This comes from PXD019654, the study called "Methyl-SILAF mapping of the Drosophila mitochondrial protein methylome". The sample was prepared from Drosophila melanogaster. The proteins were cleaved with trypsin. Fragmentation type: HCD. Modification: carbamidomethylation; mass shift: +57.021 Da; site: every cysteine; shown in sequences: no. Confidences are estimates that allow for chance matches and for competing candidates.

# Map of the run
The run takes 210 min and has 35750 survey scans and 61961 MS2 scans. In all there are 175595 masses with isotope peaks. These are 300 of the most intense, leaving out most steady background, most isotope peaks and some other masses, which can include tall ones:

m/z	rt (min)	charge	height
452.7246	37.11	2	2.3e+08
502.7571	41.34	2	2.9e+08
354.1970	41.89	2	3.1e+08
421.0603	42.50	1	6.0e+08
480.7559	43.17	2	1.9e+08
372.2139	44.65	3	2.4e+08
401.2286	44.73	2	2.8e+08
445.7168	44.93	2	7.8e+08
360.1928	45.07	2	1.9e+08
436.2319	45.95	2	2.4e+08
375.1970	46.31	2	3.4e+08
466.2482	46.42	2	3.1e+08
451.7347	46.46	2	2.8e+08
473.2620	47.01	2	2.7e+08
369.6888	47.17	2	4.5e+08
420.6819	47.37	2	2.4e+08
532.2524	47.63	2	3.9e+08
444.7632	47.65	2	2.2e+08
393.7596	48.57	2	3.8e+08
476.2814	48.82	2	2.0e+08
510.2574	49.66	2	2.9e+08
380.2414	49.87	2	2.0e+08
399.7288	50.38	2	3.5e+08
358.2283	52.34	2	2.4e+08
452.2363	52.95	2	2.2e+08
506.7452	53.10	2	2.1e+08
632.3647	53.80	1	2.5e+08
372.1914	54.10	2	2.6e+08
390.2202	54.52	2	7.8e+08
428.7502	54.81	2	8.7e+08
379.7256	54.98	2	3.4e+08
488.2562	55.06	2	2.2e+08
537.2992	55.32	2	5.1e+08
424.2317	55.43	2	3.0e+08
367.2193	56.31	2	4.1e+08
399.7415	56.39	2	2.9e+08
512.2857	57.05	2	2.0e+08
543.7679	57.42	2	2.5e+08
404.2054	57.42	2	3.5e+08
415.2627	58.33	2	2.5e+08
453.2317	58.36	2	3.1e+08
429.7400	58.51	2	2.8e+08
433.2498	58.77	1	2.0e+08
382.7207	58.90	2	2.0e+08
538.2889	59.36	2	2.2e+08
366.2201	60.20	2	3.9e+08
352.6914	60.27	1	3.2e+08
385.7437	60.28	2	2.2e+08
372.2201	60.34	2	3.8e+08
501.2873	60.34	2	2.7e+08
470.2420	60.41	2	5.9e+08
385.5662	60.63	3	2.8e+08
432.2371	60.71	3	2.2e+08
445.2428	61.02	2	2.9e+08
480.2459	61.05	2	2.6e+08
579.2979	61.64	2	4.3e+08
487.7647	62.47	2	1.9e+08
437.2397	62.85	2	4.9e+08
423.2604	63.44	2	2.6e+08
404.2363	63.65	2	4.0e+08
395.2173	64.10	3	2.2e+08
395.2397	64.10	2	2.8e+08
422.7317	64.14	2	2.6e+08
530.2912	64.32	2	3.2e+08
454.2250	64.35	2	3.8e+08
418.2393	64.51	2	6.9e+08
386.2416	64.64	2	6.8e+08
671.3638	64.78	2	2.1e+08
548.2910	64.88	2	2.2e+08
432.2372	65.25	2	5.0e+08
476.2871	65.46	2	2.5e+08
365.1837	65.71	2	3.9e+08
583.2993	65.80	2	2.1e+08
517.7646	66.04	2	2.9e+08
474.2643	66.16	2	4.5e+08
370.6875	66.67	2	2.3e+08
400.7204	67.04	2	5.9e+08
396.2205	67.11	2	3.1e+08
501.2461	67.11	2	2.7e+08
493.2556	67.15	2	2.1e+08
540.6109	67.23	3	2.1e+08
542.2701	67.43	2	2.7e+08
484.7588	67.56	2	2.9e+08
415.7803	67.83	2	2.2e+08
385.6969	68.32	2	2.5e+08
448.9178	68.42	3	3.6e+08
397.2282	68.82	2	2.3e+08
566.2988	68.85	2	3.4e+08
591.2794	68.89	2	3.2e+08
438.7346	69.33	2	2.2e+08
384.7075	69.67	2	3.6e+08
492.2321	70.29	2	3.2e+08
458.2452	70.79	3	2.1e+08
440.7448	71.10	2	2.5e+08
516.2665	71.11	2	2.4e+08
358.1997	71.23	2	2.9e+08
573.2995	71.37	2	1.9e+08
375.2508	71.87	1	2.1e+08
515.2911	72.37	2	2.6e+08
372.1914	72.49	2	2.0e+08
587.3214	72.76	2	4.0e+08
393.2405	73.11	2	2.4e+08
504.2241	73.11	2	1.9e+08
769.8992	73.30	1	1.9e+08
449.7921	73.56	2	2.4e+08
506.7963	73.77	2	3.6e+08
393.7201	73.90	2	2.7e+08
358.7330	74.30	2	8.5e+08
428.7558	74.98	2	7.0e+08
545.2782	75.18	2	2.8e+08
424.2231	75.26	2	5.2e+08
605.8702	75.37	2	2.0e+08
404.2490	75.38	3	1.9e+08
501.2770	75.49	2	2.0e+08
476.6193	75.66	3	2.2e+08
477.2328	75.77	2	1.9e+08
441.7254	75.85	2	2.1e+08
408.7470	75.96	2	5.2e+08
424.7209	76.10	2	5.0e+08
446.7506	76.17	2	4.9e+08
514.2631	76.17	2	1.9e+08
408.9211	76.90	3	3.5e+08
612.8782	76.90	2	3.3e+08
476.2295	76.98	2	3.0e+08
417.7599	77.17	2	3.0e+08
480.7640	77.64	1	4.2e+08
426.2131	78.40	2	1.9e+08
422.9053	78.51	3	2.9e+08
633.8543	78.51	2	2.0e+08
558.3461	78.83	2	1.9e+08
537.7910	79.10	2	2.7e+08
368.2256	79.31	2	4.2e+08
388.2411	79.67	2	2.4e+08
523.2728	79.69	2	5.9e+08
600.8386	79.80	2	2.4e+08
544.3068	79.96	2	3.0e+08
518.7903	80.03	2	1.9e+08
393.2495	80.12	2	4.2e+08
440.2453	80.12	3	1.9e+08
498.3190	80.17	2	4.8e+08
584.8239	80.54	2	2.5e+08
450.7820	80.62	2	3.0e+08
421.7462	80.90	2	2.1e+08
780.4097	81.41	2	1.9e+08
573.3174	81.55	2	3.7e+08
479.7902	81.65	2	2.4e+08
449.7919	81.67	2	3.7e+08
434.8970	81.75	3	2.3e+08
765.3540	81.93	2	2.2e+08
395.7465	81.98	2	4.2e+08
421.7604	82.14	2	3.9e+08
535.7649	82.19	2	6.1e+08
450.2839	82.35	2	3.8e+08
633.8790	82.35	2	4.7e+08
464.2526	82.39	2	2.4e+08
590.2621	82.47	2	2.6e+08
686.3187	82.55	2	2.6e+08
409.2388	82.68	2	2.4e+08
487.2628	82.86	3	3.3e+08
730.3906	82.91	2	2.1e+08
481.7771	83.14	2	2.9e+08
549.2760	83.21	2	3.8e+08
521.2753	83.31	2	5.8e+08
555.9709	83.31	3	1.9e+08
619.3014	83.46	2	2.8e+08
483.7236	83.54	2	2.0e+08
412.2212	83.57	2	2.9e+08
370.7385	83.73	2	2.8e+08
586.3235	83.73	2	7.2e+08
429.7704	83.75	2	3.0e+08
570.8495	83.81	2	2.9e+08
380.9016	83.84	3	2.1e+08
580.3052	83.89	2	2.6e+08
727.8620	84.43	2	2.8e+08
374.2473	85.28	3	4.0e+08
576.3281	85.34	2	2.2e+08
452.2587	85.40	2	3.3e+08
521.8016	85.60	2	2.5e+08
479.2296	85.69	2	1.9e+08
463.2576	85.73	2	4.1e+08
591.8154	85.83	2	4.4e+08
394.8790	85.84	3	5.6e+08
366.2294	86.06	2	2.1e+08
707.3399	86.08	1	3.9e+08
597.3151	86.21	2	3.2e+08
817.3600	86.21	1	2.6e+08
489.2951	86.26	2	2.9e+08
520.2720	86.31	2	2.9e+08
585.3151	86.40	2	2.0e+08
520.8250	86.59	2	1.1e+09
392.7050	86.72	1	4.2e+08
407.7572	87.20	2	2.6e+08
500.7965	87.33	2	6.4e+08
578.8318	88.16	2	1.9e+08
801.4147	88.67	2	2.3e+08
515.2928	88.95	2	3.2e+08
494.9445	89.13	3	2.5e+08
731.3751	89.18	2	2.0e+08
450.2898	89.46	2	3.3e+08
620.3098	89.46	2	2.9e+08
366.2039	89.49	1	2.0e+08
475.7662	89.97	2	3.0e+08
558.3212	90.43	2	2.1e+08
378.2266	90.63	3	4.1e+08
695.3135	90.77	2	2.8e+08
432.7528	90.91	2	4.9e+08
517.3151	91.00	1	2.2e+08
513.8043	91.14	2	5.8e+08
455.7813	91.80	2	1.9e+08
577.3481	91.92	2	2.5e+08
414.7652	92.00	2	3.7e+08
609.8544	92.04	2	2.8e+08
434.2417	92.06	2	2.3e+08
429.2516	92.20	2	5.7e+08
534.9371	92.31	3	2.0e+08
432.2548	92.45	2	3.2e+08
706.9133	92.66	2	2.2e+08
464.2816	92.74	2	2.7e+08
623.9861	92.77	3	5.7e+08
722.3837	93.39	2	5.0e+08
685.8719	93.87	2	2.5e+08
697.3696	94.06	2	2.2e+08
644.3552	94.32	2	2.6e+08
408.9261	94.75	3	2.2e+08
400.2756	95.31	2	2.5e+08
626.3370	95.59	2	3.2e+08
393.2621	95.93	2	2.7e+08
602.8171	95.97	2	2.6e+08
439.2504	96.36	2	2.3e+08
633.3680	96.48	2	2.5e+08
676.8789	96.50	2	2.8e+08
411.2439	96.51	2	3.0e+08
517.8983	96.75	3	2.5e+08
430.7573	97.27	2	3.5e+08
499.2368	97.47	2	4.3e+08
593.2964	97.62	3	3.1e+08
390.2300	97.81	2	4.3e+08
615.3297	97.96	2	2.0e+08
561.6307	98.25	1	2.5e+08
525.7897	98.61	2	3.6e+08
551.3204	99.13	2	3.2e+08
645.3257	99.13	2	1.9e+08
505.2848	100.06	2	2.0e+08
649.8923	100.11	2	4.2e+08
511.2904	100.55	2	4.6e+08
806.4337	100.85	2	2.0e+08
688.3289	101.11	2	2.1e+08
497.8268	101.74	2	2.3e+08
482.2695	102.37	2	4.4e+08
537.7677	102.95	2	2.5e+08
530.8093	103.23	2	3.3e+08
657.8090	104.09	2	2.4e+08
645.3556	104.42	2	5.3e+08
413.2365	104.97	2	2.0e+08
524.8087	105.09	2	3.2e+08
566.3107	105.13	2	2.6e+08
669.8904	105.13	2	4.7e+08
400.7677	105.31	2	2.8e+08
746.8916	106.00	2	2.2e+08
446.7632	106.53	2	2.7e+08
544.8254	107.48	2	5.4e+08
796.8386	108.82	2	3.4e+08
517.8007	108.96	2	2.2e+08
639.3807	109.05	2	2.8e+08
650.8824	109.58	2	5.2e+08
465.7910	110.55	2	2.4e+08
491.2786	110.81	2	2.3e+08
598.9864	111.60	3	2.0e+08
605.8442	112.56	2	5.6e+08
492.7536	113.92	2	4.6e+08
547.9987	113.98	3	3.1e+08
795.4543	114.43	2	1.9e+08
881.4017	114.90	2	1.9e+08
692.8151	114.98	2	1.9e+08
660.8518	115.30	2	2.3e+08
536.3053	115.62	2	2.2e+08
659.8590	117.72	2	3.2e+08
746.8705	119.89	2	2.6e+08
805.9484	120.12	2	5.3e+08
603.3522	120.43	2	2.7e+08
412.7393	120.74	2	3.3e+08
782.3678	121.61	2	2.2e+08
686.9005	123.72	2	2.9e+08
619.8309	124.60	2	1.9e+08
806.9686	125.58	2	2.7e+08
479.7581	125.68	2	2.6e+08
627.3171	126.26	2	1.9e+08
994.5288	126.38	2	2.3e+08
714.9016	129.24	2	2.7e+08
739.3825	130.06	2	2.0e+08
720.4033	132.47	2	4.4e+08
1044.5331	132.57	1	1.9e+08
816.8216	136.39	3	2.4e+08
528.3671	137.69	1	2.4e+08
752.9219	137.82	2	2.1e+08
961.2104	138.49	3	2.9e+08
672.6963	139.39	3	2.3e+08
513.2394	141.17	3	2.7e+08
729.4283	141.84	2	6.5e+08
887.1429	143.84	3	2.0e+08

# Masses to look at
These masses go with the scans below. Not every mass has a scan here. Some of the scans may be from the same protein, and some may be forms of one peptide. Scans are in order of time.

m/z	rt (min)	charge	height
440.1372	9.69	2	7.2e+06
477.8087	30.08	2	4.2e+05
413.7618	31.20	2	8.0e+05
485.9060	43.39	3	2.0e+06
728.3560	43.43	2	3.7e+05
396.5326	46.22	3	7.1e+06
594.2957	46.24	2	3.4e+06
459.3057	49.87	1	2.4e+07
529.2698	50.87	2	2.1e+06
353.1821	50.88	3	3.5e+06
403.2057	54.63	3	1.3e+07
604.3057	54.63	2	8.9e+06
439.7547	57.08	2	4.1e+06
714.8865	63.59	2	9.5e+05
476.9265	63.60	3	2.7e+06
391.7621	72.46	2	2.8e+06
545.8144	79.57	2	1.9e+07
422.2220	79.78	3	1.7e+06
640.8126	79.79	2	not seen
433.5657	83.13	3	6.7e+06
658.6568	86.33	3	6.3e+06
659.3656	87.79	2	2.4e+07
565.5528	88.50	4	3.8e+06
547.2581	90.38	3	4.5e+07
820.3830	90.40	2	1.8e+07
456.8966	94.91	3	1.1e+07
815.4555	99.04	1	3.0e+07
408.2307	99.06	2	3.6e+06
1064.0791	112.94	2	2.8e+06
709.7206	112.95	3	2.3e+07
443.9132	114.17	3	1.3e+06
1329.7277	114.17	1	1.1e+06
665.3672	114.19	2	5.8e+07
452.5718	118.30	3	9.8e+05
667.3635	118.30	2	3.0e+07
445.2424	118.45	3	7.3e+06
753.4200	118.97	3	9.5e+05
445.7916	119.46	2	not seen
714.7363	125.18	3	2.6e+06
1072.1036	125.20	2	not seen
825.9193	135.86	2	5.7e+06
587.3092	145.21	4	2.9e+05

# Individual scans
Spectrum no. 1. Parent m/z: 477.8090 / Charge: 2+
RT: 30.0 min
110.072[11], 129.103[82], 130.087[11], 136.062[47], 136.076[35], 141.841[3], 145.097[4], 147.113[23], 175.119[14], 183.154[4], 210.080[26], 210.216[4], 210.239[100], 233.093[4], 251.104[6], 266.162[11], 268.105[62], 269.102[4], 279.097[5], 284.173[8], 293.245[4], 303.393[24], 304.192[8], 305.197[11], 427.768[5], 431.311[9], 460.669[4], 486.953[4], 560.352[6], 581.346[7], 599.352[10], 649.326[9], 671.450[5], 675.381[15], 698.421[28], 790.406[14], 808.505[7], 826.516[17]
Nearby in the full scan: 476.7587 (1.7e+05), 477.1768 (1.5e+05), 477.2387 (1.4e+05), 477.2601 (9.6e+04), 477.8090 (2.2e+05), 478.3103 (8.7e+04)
Fragment assignments: 147.113 (y1), 284.173 (y2), 599.352 (y5), 698.421 (y6), 826.516 (y7), 671.450 (b6), 808.505 (b7), 129.103 (y1-H2O), 130.087 (y1-NH3), 266.162 (y2-H2O), 581.346 (y5-H2O), 110.072 (H immonium)
Top hit: KKVTTIHK (near certain, 99%)
Another precursor seems to contribute: YDDEKKR, 2+, precursor 477.24. Ions: 175.119 (y1), 279.097 (b2), 431.311 (y3), 560.352 (y4), 675.381 (y5), 790.406 (y6)

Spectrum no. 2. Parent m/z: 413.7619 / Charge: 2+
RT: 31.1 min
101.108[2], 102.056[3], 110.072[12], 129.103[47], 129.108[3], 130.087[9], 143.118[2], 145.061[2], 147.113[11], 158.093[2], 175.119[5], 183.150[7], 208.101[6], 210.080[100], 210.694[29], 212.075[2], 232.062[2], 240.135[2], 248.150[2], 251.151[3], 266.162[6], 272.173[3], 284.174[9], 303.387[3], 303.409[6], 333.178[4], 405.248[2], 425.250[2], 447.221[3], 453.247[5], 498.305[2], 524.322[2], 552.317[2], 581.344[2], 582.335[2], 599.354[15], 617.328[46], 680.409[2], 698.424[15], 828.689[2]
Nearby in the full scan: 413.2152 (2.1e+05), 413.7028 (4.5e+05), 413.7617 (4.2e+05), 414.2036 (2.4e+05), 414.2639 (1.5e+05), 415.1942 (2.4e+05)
Relative to scan 1, the neutral mass is about 128.09 Da lighter. The peaks in common include that scan's y1, y2, y5 and y6. Moved by the same mass: scan 1's b7 to 680.409 (b6 here).
Fragment assignments: 147.113 (y1), 284.174 (y2), 498.305 (y4), 599.354 (y5), 698.424 (y6), 680.409 (b6), 129.103 (y1-H2O), 130.087 (y1-NH3), 266.162 (y2-H2O), 581.344 (y5-H2O), 101.108 (a1), 405.248 (precursor-NH3²⁺), 453.247 (internal TTIH), 110.072 (H immonium)
Top hit: KVTTIHK (near certain, 99%)

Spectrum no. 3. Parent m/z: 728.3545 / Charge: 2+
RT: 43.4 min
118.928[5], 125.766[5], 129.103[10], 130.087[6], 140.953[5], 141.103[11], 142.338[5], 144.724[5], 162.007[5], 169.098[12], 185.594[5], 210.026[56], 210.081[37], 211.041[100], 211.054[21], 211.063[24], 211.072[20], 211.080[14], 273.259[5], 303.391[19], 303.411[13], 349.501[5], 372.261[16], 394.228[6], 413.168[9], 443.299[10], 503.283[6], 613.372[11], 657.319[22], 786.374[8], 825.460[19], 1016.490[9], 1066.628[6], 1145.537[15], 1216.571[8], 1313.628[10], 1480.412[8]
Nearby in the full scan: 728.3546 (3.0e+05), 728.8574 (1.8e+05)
Fragment assignments: 372.261 (y3), 443.299 (y4), 1016.490 (y9), 1145.537 (y10), 1216.571 (y11), 1313.628 (y12), 657.319 (y12²⁺), 129.103 (y1-H2O), 130.087 (y1-NH3)
Top hit: AAPAEDEEEAAPKK (very likely, 90%)

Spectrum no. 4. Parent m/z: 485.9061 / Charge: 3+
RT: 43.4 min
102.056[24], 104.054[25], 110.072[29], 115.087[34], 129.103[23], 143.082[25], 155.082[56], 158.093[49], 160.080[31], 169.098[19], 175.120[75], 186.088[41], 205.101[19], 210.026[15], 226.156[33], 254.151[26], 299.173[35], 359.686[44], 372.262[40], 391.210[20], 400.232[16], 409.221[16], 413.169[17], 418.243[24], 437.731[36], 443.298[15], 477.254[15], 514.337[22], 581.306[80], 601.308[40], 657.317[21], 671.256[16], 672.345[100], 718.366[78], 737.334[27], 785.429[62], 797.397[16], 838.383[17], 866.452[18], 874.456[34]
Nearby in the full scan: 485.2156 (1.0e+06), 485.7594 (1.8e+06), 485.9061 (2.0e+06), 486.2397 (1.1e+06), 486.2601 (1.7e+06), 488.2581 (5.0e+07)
The same neutral mass as scan 3, at another charge and at about the same time. Recurring here: scan 3's y3, y4 and y12²⁺.
Fragment assignments: 372.262 (y3), 443.298 (y4), 514.337 (y5), 657.317 (y12²⁺), 143.082 (b2), 129.103 (y1-H2O), 115.087 (a2), 102.056 (E immonium)
Top hit: AAPAEDEEEAAPKK (very likely, 90%)
Another precursor seems to contribute: NALANSPQR, 2+, precursor 485.76. Ions: 175.120 (y1), 186.088 (b2), 299.173 (b3), 400.232 (y3), 601.308 (y5), 672.345 (y6), 785.429 (y7)

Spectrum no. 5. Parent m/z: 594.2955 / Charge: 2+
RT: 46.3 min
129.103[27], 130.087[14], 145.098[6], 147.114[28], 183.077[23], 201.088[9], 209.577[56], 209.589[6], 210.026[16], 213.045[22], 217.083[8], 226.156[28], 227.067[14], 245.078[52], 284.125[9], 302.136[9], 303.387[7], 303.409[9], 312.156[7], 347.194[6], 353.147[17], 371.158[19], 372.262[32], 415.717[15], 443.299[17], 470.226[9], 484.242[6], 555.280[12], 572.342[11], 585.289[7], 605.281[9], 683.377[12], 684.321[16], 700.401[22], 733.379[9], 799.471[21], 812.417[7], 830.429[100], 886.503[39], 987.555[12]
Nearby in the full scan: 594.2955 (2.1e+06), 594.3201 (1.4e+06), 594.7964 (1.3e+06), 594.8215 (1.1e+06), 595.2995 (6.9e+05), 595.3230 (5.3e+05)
Fragment assignments: 147.114 (y1), 347.194 (y3), 605.281 (y5), 733.379 (y6), 830.429 (y7), 415.717 (y7²⁺), 245.078 (b2), 129.103 (y1-H2O), 130.087 (y1-NH3), 812.417 (y7-H2O), 227.067 (b2-H2O), 217.083 (a2), 585.289 (precursor-H2O²⁺), 484.242 (internal PKEE), 555.280 (internal PKEEA), 684.321 (internal PKEEAE)
Top hit: EDIPKEEAEK (near certain, 99%)

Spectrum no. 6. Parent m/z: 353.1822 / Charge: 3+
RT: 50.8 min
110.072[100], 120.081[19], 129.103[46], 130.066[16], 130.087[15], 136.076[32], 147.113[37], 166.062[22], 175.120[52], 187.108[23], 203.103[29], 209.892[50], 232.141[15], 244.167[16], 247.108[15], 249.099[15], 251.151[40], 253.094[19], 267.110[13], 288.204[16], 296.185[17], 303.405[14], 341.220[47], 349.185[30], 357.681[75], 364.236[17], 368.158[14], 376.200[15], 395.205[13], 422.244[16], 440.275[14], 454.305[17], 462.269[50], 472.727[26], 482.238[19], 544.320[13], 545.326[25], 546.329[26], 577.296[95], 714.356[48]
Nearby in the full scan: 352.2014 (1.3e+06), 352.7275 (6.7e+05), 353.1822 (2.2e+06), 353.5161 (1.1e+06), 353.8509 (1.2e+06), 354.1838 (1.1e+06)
Fragment assignments: 175.120 (y1), 349.185 (y3), 462.269 (y4), 577.296 (y5), 714.356 (y6), 357.681 (y6²⁺), 472.727 (y8²⁺), 249.099 (internal EH-H2O), 253.094 (internal HD), 267.110 (internal EH), 368.158 (internal TEH), 110.072 (H immonium)
Top hit: ITEHDLSSR (near certain, 99%)

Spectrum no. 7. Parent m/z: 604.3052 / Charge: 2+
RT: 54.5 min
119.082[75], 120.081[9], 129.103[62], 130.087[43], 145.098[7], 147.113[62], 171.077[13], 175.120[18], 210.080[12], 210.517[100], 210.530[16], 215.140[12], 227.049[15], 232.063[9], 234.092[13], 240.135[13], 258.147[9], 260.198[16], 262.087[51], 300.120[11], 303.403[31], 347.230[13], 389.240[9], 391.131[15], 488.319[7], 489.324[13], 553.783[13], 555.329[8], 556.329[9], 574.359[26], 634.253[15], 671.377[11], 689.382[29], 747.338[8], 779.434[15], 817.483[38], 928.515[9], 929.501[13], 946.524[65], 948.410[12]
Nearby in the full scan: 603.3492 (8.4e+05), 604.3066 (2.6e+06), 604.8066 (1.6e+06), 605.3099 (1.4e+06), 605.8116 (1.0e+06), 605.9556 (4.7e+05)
Fragment assignments: 147.113 (y1), 260.198 (y2), 347.230 (y3), 574.359 (y5), 689.382 (y6), 817.483 (y7), 946.524 (y8), 553.783 (y9²⁺), 262.087 (b2), 391.131 (b3), 634.253 (b5), 747.338 (b6), 948.410 (b8), 129.103 (y1-H2O), 130.087 (y1-NH3), 671.377 (y6-H2O), 928.515 (y8-H2O), 929.501 (y8-NH3), 234.092 (a2), 240.135 (internal EK-H2O), 258.147 (internal EK)
Top hit: TCEKDLNSLK (near certain, 99%)

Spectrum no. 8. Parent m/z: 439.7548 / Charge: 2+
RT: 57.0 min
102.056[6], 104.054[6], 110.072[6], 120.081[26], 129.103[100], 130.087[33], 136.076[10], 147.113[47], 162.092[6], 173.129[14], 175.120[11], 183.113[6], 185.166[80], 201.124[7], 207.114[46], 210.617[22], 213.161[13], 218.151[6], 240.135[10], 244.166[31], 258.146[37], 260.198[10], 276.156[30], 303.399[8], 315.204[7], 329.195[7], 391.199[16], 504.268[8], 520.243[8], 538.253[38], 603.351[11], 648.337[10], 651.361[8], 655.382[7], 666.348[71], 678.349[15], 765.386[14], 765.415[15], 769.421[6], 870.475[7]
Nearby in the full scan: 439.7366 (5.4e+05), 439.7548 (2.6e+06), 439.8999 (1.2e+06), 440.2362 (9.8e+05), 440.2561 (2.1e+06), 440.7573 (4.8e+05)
Fragment assignments: 147.113 (y1), 276.156 (y2), 538.253 (y4), 666.348 (y5), 765.415 (y6), 213.161 (b2), 603.351 (b5), 129.103 (y1-H2O), 130.087 (y1-NH3), 258.146 (y2-H2O), 520.243 (y4-H2O), 648.337 (y5-H2O), 185.166 (a2), 391.199 (internal KFD), 102.056 (E immonium), 120.081 (F immonium)
Top hit: LVKFDEK (near certain, 99%)

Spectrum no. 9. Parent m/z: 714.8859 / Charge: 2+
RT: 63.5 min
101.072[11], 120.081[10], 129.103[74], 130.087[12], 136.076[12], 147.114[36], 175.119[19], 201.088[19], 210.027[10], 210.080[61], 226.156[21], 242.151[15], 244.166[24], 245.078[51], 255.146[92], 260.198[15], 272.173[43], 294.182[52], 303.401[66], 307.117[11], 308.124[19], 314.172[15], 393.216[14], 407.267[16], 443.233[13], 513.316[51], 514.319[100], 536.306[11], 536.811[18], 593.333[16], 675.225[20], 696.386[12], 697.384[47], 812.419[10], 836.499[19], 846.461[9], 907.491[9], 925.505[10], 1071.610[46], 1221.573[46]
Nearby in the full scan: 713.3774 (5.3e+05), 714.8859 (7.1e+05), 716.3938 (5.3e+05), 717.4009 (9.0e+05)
Compared with scan 5, the neutral mass is about 241.18 Da heavier. The peaks in common include that scan's b2 and y1. Moved by the same mass, divided by the ion's charge: scan 5's y5 to 846.461 (y7 here), y7 to 1071.610 (y9 here), y7²⁺ to 536.306 (y9²⁺ here).
Fragment assignments: 147.114 (y1), 260.198 (y2), 846.461 (y7), 1071.610 (y9), 536.306 (y9²⁺), 245.078 (b2), 129.103 (y1-H2O), 130.087 (y1-NH3)
Top hit: EDIPKEEAEKLK (very likely, 90%)

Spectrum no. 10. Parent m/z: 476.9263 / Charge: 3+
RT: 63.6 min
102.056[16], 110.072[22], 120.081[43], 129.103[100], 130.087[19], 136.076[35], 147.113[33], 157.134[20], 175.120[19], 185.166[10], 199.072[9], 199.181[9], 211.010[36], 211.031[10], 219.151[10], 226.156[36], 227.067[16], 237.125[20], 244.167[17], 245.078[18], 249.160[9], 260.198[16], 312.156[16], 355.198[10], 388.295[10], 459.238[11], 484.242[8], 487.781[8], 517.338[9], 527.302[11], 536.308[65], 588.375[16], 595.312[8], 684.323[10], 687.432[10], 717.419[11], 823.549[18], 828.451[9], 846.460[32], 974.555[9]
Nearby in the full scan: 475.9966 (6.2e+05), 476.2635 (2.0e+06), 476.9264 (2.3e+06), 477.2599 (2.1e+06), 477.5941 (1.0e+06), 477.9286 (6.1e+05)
Same neutral mass as scan 9, at another charge and at about the same time. The peaks in common include that scan's b2, y1, y2, y7 and y9²⁺.
Fragment assignments: 147.113 (y1), 260.198 (y2), 388.295 (y3), 517.338 (y4), 588.375 (y5), 717.419 (y6), 846.460 (y7), 974.555 (y8), 487.781 (y8²⁺), 536.308 (y9²⁺), 245.078 (b2), 129.103 (y1-H2O), 130.087 (y1-NH3), 828.451 (y7-H2O), 527.302 (y9-H2O²⁺), 227.067 (b2-H2O), 102.056 (a1), 355.198 (internal PKE), 484.242 (internal PKEE), 684.323 (internal PKEEAE)
Top hit: EDIPKEEAEKLK (near certain, 99%)

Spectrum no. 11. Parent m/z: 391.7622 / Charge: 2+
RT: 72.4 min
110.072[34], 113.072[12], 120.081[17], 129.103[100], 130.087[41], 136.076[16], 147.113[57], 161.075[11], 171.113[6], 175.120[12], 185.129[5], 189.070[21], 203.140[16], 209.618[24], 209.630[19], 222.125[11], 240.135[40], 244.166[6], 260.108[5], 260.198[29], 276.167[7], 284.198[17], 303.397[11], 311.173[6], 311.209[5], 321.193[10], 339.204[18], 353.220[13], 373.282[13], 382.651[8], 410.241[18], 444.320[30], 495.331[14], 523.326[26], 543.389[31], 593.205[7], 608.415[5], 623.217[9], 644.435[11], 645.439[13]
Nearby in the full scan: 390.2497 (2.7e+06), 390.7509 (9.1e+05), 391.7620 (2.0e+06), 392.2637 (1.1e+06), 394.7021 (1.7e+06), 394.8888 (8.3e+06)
Fragment assignments: 147.113 (y1), 260.198 (y2), 373.282 (y3), 444.320 (y4), 543.389 (y5), 240.135 (b2), 339.204 (b3), 410.241 (b4), 523.326 (b5), 129.103 (y1-H2O), 130.087 (y1-NH3), 222.125 (b2-H2O), 321.193 (b3-H2O), 311.209 (a3), 495.331 (a5), 171.113 (internal VA), 185.129 (internal AL), 284.198 (internal VAL)
Top hit: [-17.0265]-QKVALIK (near certain, 99%)

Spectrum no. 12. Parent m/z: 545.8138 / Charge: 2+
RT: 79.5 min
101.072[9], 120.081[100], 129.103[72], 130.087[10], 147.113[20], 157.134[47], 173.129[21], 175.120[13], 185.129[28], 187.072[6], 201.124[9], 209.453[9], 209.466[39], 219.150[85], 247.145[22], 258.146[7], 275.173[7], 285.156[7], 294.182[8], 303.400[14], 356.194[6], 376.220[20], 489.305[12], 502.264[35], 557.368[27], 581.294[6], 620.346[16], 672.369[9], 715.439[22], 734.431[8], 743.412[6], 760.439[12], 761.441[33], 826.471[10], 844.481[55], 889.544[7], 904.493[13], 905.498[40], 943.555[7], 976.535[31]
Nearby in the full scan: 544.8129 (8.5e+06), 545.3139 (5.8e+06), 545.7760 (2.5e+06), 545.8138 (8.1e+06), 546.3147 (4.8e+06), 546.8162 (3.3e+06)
Fragment assignments: 147.113 (y1), 557.368 (y5), 715.439 (y7), 844.481 (y8), 943.555 (y9), 247.145 (b2), 129.103 (y1-H2O), 130.087 (y1-NH3), 826.471 (y8-H2O), 219.150 (a2), 120.081 (F immonium)
Top hit: FVESAPTIVK (near certain, 99%)

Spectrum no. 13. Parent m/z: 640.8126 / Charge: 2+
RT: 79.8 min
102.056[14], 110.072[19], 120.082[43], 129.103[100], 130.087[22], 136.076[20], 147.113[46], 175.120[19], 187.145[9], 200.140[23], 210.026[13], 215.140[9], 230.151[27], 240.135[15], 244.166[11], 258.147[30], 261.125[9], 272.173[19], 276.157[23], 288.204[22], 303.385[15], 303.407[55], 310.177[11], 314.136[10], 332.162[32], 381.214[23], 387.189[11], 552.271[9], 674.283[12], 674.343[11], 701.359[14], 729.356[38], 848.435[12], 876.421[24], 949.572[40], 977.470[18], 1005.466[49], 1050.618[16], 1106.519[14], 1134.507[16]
Fragment assignments: 147.113 (y1), 276.157 (y2), 552.271 (y4), 729.356 (b6), 876.421 (b7), 1005.466 (b8), 1134.507 (b9), 129.103 (y1-H2O), 130.087 (y1-NH3), 258.147 (y2-H2O), 387.189 (y3-H2O), 701.359 (a6), 848.435 (a7), 977.470 (a8), 1106.519 (a9), 102.056 (E immonium), 120.082 (F immonium)
Top hit: [+42.0106]-TSRDNIFEEK (very likely, 90%)

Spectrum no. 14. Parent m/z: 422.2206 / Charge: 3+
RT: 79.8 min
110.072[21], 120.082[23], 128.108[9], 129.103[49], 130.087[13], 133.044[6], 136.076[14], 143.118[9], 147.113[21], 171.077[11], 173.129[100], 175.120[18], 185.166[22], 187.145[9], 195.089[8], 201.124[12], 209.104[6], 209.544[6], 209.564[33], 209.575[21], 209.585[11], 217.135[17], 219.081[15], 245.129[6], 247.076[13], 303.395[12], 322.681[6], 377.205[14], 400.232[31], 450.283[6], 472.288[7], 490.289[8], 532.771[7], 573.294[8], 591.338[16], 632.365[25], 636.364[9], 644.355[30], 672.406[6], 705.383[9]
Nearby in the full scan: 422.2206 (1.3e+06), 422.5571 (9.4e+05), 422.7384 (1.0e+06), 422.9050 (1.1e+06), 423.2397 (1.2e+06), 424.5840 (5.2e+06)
Fragment assignments: 147.113 (y1), 591.338 (y5), 705.383 (y6), 532.771 (y9²⁺), 201.124 (b2), 129.103 (y1-H2O), 130.087 (y1-NH3), 173.129 (a2), 110.072 (H immonium)
Top hit: SIDMLNHLGHK (likely, 80%); or none of these (long shot, 20%)

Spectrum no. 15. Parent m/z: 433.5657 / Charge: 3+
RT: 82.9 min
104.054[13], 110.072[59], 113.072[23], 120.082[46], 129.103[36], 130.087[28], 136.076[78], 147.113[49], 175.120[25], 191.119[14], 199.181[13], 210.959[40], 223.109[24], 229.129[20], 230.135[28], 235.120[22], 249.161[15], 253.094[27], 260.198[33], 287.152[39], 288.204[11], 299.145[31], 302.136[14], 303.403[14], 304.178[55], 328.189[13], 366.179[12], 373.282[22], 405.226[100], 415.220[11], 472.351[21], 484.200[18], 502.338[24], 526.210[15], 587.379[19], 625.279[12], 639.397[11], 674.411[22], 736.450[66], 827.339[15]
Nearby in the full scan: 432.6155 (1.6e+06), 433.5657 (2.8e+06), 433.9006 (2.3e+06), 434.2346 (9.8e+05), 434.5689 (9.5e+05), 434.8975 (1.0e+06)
Fragment assignments: 147.113 (y1), 260.198 (y2), 373.282 (y3), 472.351 (y4), 587.379 (y5), 674.411 (y6), 366.179 (b3), 526.210 (b4), 625.279 (b5), 827.339 (b7), 129.103 (y1-H2O), 130.087 (y1-NH3), 302.136 (internal VSD), 328.189 (internal DVL), 415.220 (internal SDVL), 484.200 (internal HCVS), 110.072 (H immonium)
Top hit: LDHCVSDVLIK (near certain, 99%)

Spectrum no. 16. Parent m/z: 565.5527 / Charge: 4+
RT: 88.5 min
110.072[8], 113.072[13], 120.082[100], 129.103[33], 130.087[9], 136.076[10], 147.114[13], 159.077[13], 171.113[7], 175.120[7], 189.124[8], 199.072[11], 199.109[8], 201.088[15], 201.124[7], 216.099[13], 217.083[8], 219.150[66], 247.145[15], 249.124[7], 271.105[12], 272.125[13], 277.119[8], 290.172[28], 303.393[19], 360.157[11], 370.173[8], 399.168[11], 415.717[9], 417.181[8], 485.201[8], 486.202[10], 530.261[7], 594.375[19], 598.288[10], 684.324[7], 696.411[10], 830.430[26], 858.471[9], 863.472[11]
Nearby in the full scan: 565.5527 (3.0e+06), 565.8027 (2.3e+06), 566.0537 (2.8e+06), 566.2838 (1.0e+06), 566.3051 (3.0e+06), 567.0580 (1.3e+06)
Relative to scan 5, this peptide measures about 1071.61 Da heavier. The peaks in common include scan 5's y1, y7 and y7²⁺.
Fragment assignments: 147.114 (y1), 830.430 (y7), 415.717 (y7²⁺), 863.472 (y15²⁺), 247.145 (b2), 129.103 (y1-H2O), 130.087 (y1-NH3), 219.150 (a2), 159.077 (internal SA), 171.113 (internal PT-CO), 199.072 (internal ES-H2O), 199.109 (internal PT), 201.088 (internal EA), 217.083 (internal ES), 684.324 (internal PKEEAE), 120.082 (F immonium)
Top hit: FVESAPTIVKEDIPKEEAEK (toss-up, 60%); or none of these (toss-up, 40%)

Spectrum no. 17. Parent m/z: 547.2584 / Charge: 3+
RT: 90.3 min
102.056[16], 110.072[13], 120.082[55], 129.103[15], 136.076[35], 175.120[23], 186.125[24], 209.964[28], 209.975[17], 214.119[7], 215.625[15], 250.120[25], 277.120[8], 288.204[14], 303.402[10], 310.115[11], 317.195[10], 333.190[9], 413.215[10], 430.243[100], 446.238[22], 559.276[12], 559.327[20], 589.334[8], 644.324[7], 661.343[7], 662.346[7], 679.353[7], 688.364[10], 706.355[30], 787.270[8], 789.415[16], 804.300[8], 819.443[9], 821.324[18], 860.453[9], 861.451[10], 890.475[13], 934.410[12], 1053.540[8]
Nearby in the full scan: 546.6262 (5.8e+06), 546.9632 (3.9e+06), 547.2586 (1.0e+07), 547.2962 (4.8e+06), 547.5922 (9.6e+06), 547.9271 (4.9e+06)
Fragment assignments: 175.120 (y1), 333.190 (y3), 430.243 (y4), 215.625 (y4²⁺), 706.355 (y6), 819.443 (y7), 890.475 (y8), 1053.540 (y9), 821.324 (b7), 934.410 (b8), 413.215 (y4-NH3), 804.300 (b7-NH3), 250.120 (a2), 277.120 (internal FE), 310.115 (internal GDH), 102.056 (E immonium), 110.072 (H immonium), 120.082 (F immonium), 136.076 (Y immonium)
Top hit: NYGDHYAIFEPGTR (near certain, 99%)

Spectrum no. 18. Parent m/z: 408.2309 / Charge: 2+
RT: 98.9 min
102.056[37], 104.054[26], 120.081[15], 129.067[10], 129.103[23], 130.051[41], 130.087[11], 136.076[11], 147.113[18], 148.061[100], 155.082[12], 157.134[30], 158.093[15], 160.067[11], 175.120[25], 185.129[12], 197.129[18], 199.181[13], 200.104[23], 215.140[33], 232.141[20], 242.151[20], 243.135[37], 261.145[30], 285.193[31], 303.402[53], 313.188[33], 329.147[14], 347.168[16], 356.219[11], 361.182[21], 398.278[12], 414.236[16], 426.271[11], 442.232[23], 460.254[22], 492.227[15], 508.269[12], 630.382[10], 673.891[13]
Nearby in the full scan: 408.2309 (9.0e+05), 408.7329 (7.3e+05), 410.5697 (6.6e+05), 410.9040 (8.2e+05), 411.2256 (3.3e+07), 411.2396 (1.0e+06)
Fragment assignments: 148.061 (y1), 261.145 (y2), 129.067 (b2), 200.104 (b3), 313.188 (b4), 426.271 (b5), 130.051 (y1-H2O), 243.135 (y2-H2O), 285.193 (a4), 398.278 (a5), 242.151 (internal GAI), 356.219 (internal IIE), 102.056 (E immonium)
Top hit: AGAIIEIE (near certain, 99%)

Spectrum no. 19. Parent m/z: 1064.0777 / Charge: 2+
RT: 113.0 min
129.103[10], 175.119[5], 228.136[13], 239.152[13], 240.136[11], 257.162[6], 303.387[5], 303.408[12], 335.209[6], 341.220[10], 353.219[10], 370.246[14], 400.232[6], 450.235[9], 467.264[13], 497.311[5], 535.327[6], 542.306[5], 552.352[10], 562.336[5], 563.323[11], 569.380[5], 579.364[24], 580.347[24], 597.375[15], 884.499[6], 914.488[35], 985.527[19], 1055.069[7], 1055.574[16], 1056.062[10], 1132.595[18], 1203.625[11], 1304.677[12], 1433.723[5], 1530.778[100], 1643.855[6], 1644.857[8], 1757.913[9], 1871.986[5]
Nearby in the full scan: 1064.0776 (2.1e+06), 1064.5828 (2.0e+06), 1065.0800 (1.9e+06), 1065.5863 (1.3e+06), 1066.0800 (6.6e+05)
Fragment assignments: 175.119 (y1), 400.232 (y4), 542.306 (y6), 914.488 (y9), 985.527 (y10), 1132.595 (y11), 1203.625 (y12), 1304.677 (y13), 1433.723 (y14), 1530.778 (y15), 1643.855 (y16), 1757.913 (y17), 257.162 (b2), 370.246 (b3), 597.375 (b5), 239.152 (b2-H2O), 240.136 (b2-NH3), 353.219 (b3-NH3), 467.264 (b4-NH3), 579.364 (b5-H2O), 580.347 (b5-NH3), 569.380 (a5), 1055.069 (precursor-H2O²⁺), 228.136 (internal LN), 341.220 (internal LNL), 1055.574 (precursor-H2O²⁺ iso1), 1644.857 (y16 iso1)
Top hit: QKLNLPETAFAPQFAAGPAR (near certain, 99%)

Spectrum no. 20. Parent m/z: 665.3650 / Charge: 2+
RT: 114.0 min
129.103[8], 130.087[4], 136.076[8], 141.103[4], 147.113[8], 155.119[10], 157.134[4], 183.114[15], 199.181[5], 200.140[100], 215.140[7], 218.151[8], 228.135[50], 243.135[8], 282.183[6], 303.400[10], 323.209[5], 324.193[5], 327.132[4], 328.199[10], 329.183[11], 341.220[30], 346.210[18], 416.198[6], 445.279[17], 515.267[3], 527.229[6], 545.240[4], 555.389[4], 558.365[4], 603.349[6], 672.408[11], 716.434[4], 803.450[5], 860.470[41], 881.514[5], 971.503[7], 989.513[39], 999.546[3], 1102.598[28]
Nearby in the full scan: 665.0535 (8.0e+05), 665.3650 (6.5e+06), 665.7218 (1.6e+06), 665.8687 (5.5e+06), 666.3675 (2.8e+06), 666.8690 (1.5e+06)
Fragment assignments: 147.113 (y1), 218.151 (y2), 346.210 (y3), 445.279 (y4), 558.365 (y5), 672.408 (y6), 803.450 (y7), 860.470 (y8), 989.513 (y9), 1102.598 (y10), 228.135 (b2), 341.220 (b3), 129.103 (y1-H2O), 130.087 (y1-NH3), 328.199 (y3-H2O), 329.183 (y3-NH3), 971.503 (y9-H2O), 323.209 (b3-H2O), 324.193 (b3-NH3), 200.140 (a2), 215.140 (internal LE-CO), 243.135 (internal LE), 416.198 (internal GMNL)
Top hit: NLLEGMNLVQAK (near certain, 99%)
Another precursor seems to contribute: KVTLIPGDGIGPEISAAVQK, 3+, precursor 665.05. Ions: 555.389 (b5), 603.349 (y6), 716.434 (y7), 881.514 (b9), 999.546 (y10)

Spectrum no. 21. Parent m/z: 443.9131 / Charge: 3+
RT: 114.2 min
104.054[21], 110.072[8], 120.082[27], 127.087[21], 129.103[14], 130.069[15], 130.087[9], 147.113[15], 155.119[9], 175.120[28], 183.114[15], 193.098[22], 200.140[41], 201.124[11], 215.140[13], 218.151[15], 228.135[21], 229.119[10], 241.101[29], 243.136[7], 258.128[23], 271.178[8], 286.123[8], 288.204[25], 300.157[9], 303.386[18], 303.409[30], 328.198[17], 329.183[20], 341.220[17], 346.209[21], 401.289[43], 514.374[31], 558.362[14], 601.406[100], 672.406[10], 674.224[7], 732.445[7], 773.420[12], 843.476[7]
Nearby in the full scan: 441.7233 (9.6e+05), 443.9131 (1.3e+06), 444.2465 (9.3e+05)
Same neutral mass as scan 20, at another charge and at about the same time. The peaks in common include that scan's b2, b3, y1, y2, y3, y5 and y6.
Fragment assignments: 147.113 (y1), 218.151 (y2), 346.209 (y3), 558.362 (y5), 672.406 (y6), 228.135 (b2), 341.220 (b3), 129.103 (y1-H2O), 130.087 (y1-NH3), 201.124 (y2-NH3), 328.198 (y3-H2O), 329.183 (y3-NH3), 200.140 (a2), 300.157 (internal LEG), 104.054 (M immonium)
Top hit: NLLEGMNLVQAK (near certain, 99%)

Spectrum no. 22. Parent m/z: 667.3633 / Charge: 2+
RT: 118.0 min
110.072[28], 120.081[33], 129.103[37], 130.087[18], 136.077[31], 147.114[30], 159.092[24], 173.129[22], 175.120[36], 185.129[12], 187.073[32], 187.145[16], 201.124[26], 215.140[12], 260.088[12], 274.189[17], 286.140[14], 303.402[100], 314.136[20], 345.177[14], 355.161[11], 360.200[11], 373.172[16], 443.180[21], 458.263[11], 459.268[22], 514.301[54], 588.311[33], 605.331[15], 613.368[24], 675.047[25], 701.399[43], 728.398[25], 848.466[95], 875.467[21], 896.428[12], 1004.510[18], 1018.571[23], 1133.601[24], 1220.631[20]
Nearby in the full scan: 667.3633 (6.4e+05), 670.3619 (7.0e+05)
Fragment assignments: 175.120 (y1), 360.200 (y3), 459.268 (y4), 588.311 (y5), 701.399 (y6), 848.466 (y7), 1018.571 (y9), 1133.601 (y10), 1220.631 (y11), 201.124 (b2), 373.172 (b4), 355.161 (b4-H2O), 728.398 (b7-H2O), 173.129 (a2), 345.177 (a4), 260.088 (internal SDG), 286.140 (internal DGL), 120.081 (F immonium)
Top hit: LSDGLFLEVANR (near certain, 99%)

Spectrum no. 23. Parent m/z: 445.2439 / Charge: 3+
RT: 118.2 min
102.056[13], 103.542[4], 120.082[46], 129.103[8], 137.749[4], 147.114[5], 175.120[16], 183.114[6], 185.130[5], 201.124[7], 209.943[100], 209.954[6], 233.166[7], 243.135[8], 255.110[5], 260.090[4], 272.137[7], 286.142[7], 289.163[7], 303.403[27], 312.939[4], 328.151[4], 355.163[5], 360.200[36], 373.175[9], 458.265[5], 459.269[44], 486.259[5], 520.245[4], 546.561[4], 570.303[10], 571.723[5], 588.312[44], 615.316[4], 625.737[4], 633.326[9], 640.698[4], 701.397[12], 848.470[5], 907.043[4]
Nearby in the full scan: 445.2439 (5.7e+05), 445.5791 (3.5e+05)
The same neutral mass as scan 22, in a different charge state and at about the same time. Recurring here: that scan's b2, b4, y1, y3, y4, y5, y6 and y7.
Fragment assignments: 175.120 (y1), 289.163 (y2), 360.200 (y3), 459.269 (y4), 588.312 (y5), 701.397 (y6), 848.470 (y7), 201.124 (b2), 373.175 (b4), 486.259 (b5), 633.326 (b6), 272.137 (y2-NH3), 570.303 (y5-H2O), 183.114 (b2-H2O), 355.163 (b4-H2O), 615.316 (b6-H2O), 458.265 (a5), 243.135 (internal LE), 260.090 (internal SDG), 286.142 (internal DGL), 102.056 (E immonium), 120.082 (F immonium)
Top hit: LSDGLFLEVANR (near certain, 99%)

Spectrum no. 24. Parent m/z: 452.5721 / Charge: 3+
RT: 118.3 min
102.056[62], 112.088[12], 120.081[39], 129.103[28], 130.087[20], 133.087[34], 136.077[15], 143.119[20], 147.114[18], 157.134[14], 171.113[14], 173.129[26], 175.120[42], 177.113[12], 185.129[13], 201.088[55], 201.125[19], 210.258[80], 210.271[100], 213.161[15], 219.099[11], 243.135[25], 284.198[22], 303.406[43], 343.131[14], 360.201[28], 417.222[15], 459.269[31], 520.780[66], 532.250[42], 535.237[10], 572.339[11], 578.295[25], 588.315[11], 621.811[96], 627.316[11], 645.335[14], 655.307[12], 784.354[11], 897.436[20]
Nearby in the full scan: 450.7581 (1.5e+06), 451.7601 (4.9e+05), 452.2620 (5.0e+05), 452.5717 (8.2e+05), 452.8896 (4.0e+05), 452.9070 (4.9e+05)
Compared with scan 22, the neutral mass is about 21.98 Da heavier. The peaks in common include that scan's b2, y1, y3, y4 and y5.
Fragment assignments: 175.120 (y1), 360.201 (y3), 459.269 (y4), 588.315 (y5), 578.295 (y10²⁺), 621.811 (y11²⁺), 201.125 (b2), 655.307 (b6), 897.436 (b8), 173.129 (a2), 627.316 (a6), 102.056 (E immonium), 112.088 (R-NH3 immonium), 120.081 (F immonium)
Top hit: LSDGLFLEVANR and a sodium ion in place of a proton (+21.982 Da), position not fixed by the fragments (very likely, 90%)

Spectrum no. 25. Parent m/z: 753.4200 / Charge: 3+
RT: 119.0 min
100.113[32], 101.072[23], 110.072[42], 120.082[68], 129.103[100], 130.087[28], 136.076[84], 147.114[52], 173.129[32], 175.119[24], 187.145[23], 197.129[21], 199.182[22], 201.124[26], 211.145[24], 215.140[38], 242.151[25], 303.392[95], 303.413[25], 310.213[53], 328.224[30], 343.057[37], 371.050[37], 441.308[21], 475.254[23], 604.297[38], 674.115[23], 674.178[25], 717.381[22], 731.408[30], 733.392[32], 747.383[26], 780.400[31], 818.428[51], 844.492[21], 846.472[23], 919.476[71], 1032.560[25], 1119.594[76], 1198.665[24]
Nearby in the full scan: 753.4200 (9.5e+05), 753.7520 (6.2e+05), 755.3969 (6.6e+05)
Fragment assignments: 147.114 (y1), 475.254 (y4), 604.297 (y5), 717.381 (y6), 818.428 (y7), 919.476 (y8), 1032.560 (y9), 1119.594 (y10), 215.140 (b2), 328.224 (b3), 441.308 (b4), 129.103 (y1-H2O), 130.087 (y1-NH3), 197.129 (b2-H2O), 310.213 (b3-H2O), 187.145 (a2), 101.072 (Q immonium)
Top hit: ITLIQQNQSISITTLEEAQK (near certain, 99%)

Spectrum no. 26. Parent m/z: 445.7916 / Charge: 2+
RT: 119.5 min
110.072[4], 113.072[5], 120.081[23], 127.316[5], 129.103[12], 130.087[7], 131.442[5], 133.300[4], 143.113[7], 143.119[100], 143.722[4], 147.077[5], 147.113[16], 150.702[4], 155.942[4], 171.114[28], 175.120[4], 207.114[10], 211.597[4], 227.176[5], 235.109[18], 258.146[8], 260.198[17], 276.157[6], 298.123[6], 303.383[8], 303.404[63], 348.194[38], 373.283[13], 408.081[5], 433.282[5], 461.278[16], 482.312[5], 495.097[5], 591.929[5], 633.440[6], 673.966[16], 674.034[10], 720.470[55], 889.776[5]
Fragment assignments: 147.113 (y1), 260.198 (y2), 373.283 (y3), 633.440 (y5), 720.470 (y6), 171.114 (b2), 258.146 (b3), 129.103 (y1-H2O), 130.087 (y1-NH3), 143.119 (a2), 207.114 (internal SF-CO), 227.176 (internal LI), 235.109 (internal SF), 348.194 (internal SFL), 461.278 (internal SFLI), 120.081 (F immonium)
Top hit: AVSFLILK (near certain, 98%)

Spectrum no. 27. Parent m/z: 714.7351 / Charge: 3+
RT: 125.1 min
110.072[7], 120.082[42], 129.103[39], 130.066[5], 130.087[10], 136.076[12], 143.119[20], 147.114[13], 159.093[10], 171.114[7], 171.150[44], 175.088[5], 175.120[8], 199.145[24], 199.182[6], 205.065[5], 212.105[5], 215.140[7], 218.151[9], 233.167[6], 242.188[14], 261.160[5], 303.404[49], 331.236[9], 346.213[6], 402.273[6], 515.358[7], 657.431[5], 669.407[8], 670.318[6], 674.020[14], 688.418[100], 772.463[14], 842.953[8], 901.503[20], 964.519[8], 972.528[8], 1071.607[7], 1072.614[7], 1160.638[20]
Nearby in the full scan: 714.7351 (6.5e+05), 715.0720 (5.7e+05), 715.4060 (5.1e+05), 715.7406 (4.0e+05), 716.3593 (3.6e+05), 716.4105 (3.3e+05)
Fragment assignments: 147.114 (y1), 218.151 (y2), 331.236 (y3), 402.273 (y4), 515.358 (y5), 657.431 (y7), 772.463 (y8), 901.503 (y9), 1071.607 (y11), 972.528 (y19²⁺), 199.145 (b2), 346.213 (b3), 129.103 (y1-H2O), 130.087 (y1-NH3), 171.150 (a2), 120.082 (F immonium), 1072.614 (y11 iso1)
Top hit: VVFIKGPENSGLEDAALALAK (near certain, 99%)

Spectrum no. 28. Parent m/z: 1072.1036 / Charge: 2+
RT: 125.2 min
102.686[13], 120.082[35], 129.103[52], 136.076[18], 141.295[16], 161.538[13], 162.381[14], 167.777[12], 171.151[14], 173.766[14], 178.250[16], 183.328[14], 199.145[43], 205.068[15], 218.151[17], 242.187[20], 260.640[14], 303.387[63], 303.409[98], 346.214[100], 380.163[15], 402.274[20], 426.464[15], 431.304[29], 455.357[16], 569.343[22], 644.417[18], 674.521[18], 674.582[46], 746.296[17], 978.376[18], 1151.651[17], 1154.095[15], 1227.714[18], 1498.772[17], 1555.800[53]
Fragment assignments: 218.151 (y2), 402.274 (y4), 1498.772 (y15), 1555.800 (y16), 199.145 (b2), 346.214 (b3), 644.417 (b6), 129.103 (y1-H2O), 171.151 (a2), 120.082 (F immonium)
Top hit: VVFIKGPENSGLEDAALALAK at M+1 (very likely, 90%)

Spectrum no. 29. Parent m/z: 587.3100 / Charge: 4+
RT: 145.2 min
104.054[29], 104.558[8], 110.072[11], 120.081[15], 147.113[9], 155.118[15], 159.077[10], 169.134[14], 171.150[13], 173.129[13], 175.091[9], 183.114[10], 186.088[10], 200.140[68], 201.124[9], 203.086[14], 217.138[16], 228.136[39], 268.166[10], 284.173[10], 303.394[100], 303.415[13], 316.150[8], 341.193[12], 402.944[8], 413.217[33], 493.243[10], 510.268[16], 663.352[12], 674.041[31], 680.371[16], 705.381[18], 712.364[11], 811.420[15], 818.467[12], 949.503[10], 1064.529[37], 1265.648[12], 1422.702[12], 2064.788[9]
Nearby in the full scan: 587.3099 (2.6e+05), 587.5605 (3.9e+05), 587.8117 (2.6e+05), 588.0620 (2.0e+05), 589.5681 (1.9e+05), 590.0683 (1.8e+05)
Fragment assignments: 147.113 (y1), 284.173 (y2), 341.193 (y3), 705.381 (y6), 818.467 (y7), 949.503 (y8), 1064.529 (y9), 1422.702 (y13), 228.136 (b2), 413.217 (b4), 510.268 (b5), 680.371 (b7), 811.420 (b8), 493.243 (b5-NH3), 663.352 (b7-NH3), 1265.648 (b13-NH3), 200.140 (a2), 159.077 (internal SA), 173.129 (internal IS-CO), 175.091 (internal AM-CO), 183.114 (internal IS-H2O), 186.088 (internal AN), 201.124 (internal IS), 203.086 (internal AM), 268.166 (internal PVA), 316.150 (internal SID), 104.054 (M immonium), 110.072 (H immonium)
Top hit: NIANPVAMISASIDMLNHLGHK (near certain, 99%)

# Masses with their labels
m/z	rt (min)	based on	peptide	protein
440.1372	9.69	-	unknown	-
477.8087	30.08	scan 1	KKVTTIHK	Idh3g
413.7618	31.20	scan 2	KVTTIHK	Idh3g
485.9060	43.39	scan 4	AAPAEDEEEAAPKK	mRpL12
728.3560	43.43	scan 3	AAPAEDEEEAAPKK	mRpL12
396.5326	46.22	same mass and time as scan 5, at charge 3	EDIPKEEAEK	mRpL12
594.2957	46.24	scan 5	EDIPKEEAEK	mRpL12
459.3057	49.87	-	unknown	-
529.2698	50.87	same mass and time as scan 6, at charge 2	ITEHDLSSR	mIF3
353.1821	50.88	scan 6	ITEHDLSSR	mIF3
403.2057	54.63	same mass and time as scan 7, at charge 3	TCEKDLNSLK	Mic10b
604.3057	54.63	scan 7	TCEKDLNSLK	Mic10b
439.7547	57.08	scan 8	LVKFDEK	mRpL12
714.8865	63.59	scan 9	EDIPKEEAEKLK	mRpL12
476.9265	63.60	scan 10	EDIPKEEAEKLK	mRpL12
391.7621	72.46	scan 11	[-17.0265]-QKVALIK	mRpL12
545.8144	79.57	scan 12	FVESAPTIVK	mRpL12
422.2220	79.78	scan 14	SIDMLNHLGHK (uncertain)	Idh3g, if the peptide is right
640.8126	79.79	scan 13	[+42.0106]-TSRDNIFEEK	Mic10b
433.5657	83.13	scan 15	LDHCVSDVLIK	Mic10b
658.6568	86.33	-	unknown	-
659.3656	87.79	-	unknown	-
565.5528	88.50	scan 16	FVESAPTIVKEDIPKEEAEK (uncertain)	mRpL12, if the peptide is right
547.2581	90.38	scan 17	NYGDHYAIFEPGTR	Idh3g
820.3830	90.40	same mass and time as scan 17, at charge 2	NYGDHYAIFEPGTR	Idh3g
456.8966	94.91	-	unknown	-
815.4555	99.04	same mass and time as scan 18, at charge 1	AGAIIEIE	mRpL12
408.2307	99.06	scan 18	AGAIIEIE	mRpL12
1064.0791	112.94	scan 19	QKLNLPETAFAPQFAAGPAR	mRpL12
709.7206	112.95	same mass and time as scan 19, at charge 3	QKLNLPETAFAPQFAAGPAR	mRpL12
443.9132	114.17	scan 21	NLLEGMNLVQAK	mRpL12
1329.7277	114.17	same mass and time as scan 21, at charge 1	NLLEGMNLVQAK	mRpL12
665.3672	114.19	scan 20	NLLEGMNLVQAK	mRpL12
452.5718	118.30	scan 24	LSDGLFLEVANR plus a sodium ion in place of a proton (+21.982 Da), site not determined	Idh3g
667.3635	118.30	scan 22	LSDGLFLEVANR	Idh3g
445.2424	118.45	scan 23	LSDGLFLEVANR	Idh3g
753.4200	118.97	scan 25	ITLIQQNQSISITTLEEAQK	mIF3
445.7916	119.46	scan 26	AVSFLILK	Mic10b
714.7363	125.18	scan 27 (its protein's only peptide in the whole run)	VVFIKGPENSGLEDAALALAK	TwdlK (rests on one peptide)
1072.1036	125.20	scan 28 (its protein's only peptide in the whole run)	VVFIKGPENSGLEDAALALAK at M+1	TwdlK (rests on one peptide)
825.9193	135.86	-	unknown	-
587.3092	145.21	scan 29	NIANPVAMISASIDMLNHLGHK	Idh3g

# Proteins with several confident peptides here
- Scans 1, 2, 17, 22, 23, 24 and 29: 5 peptides of Isocitrate dehydrogenase (NAD(+)) 3 non-catalytic subunit gamma, isoform A (Idh3g, Q8MT18). These scans cover residues 217-224, 230-241, 301-314 and 324-345 of its 402 residues. Scan 14 may belong here too.
- Scans 3, 4, 5, 8, 9, 10, 11, 12, 18, 19, 20 and 21: 9 peptides of GM03767p (mRpL12, Q9VSR5). These scans cover residues 76-109, 118-131, 135-146, 148-169 and 175-182 of its 182 residues. Scan 16 may belong here too.
- Scans 6 and 25: 2 peptides of Mitochondrial translation initiation factor 3, isoform C (mIF3, A0A384ZD34). These scans cover residues 59-78 and 140-148 of its 341 residues.
- Scans 7, 13, 15 and 26: 4 peptides of MICOS complex subunit MIC10 (Mic10b, Q8SY69). These scans cover residues 2-11, 16-26, 36-43 and 63-72 of its 72 residues.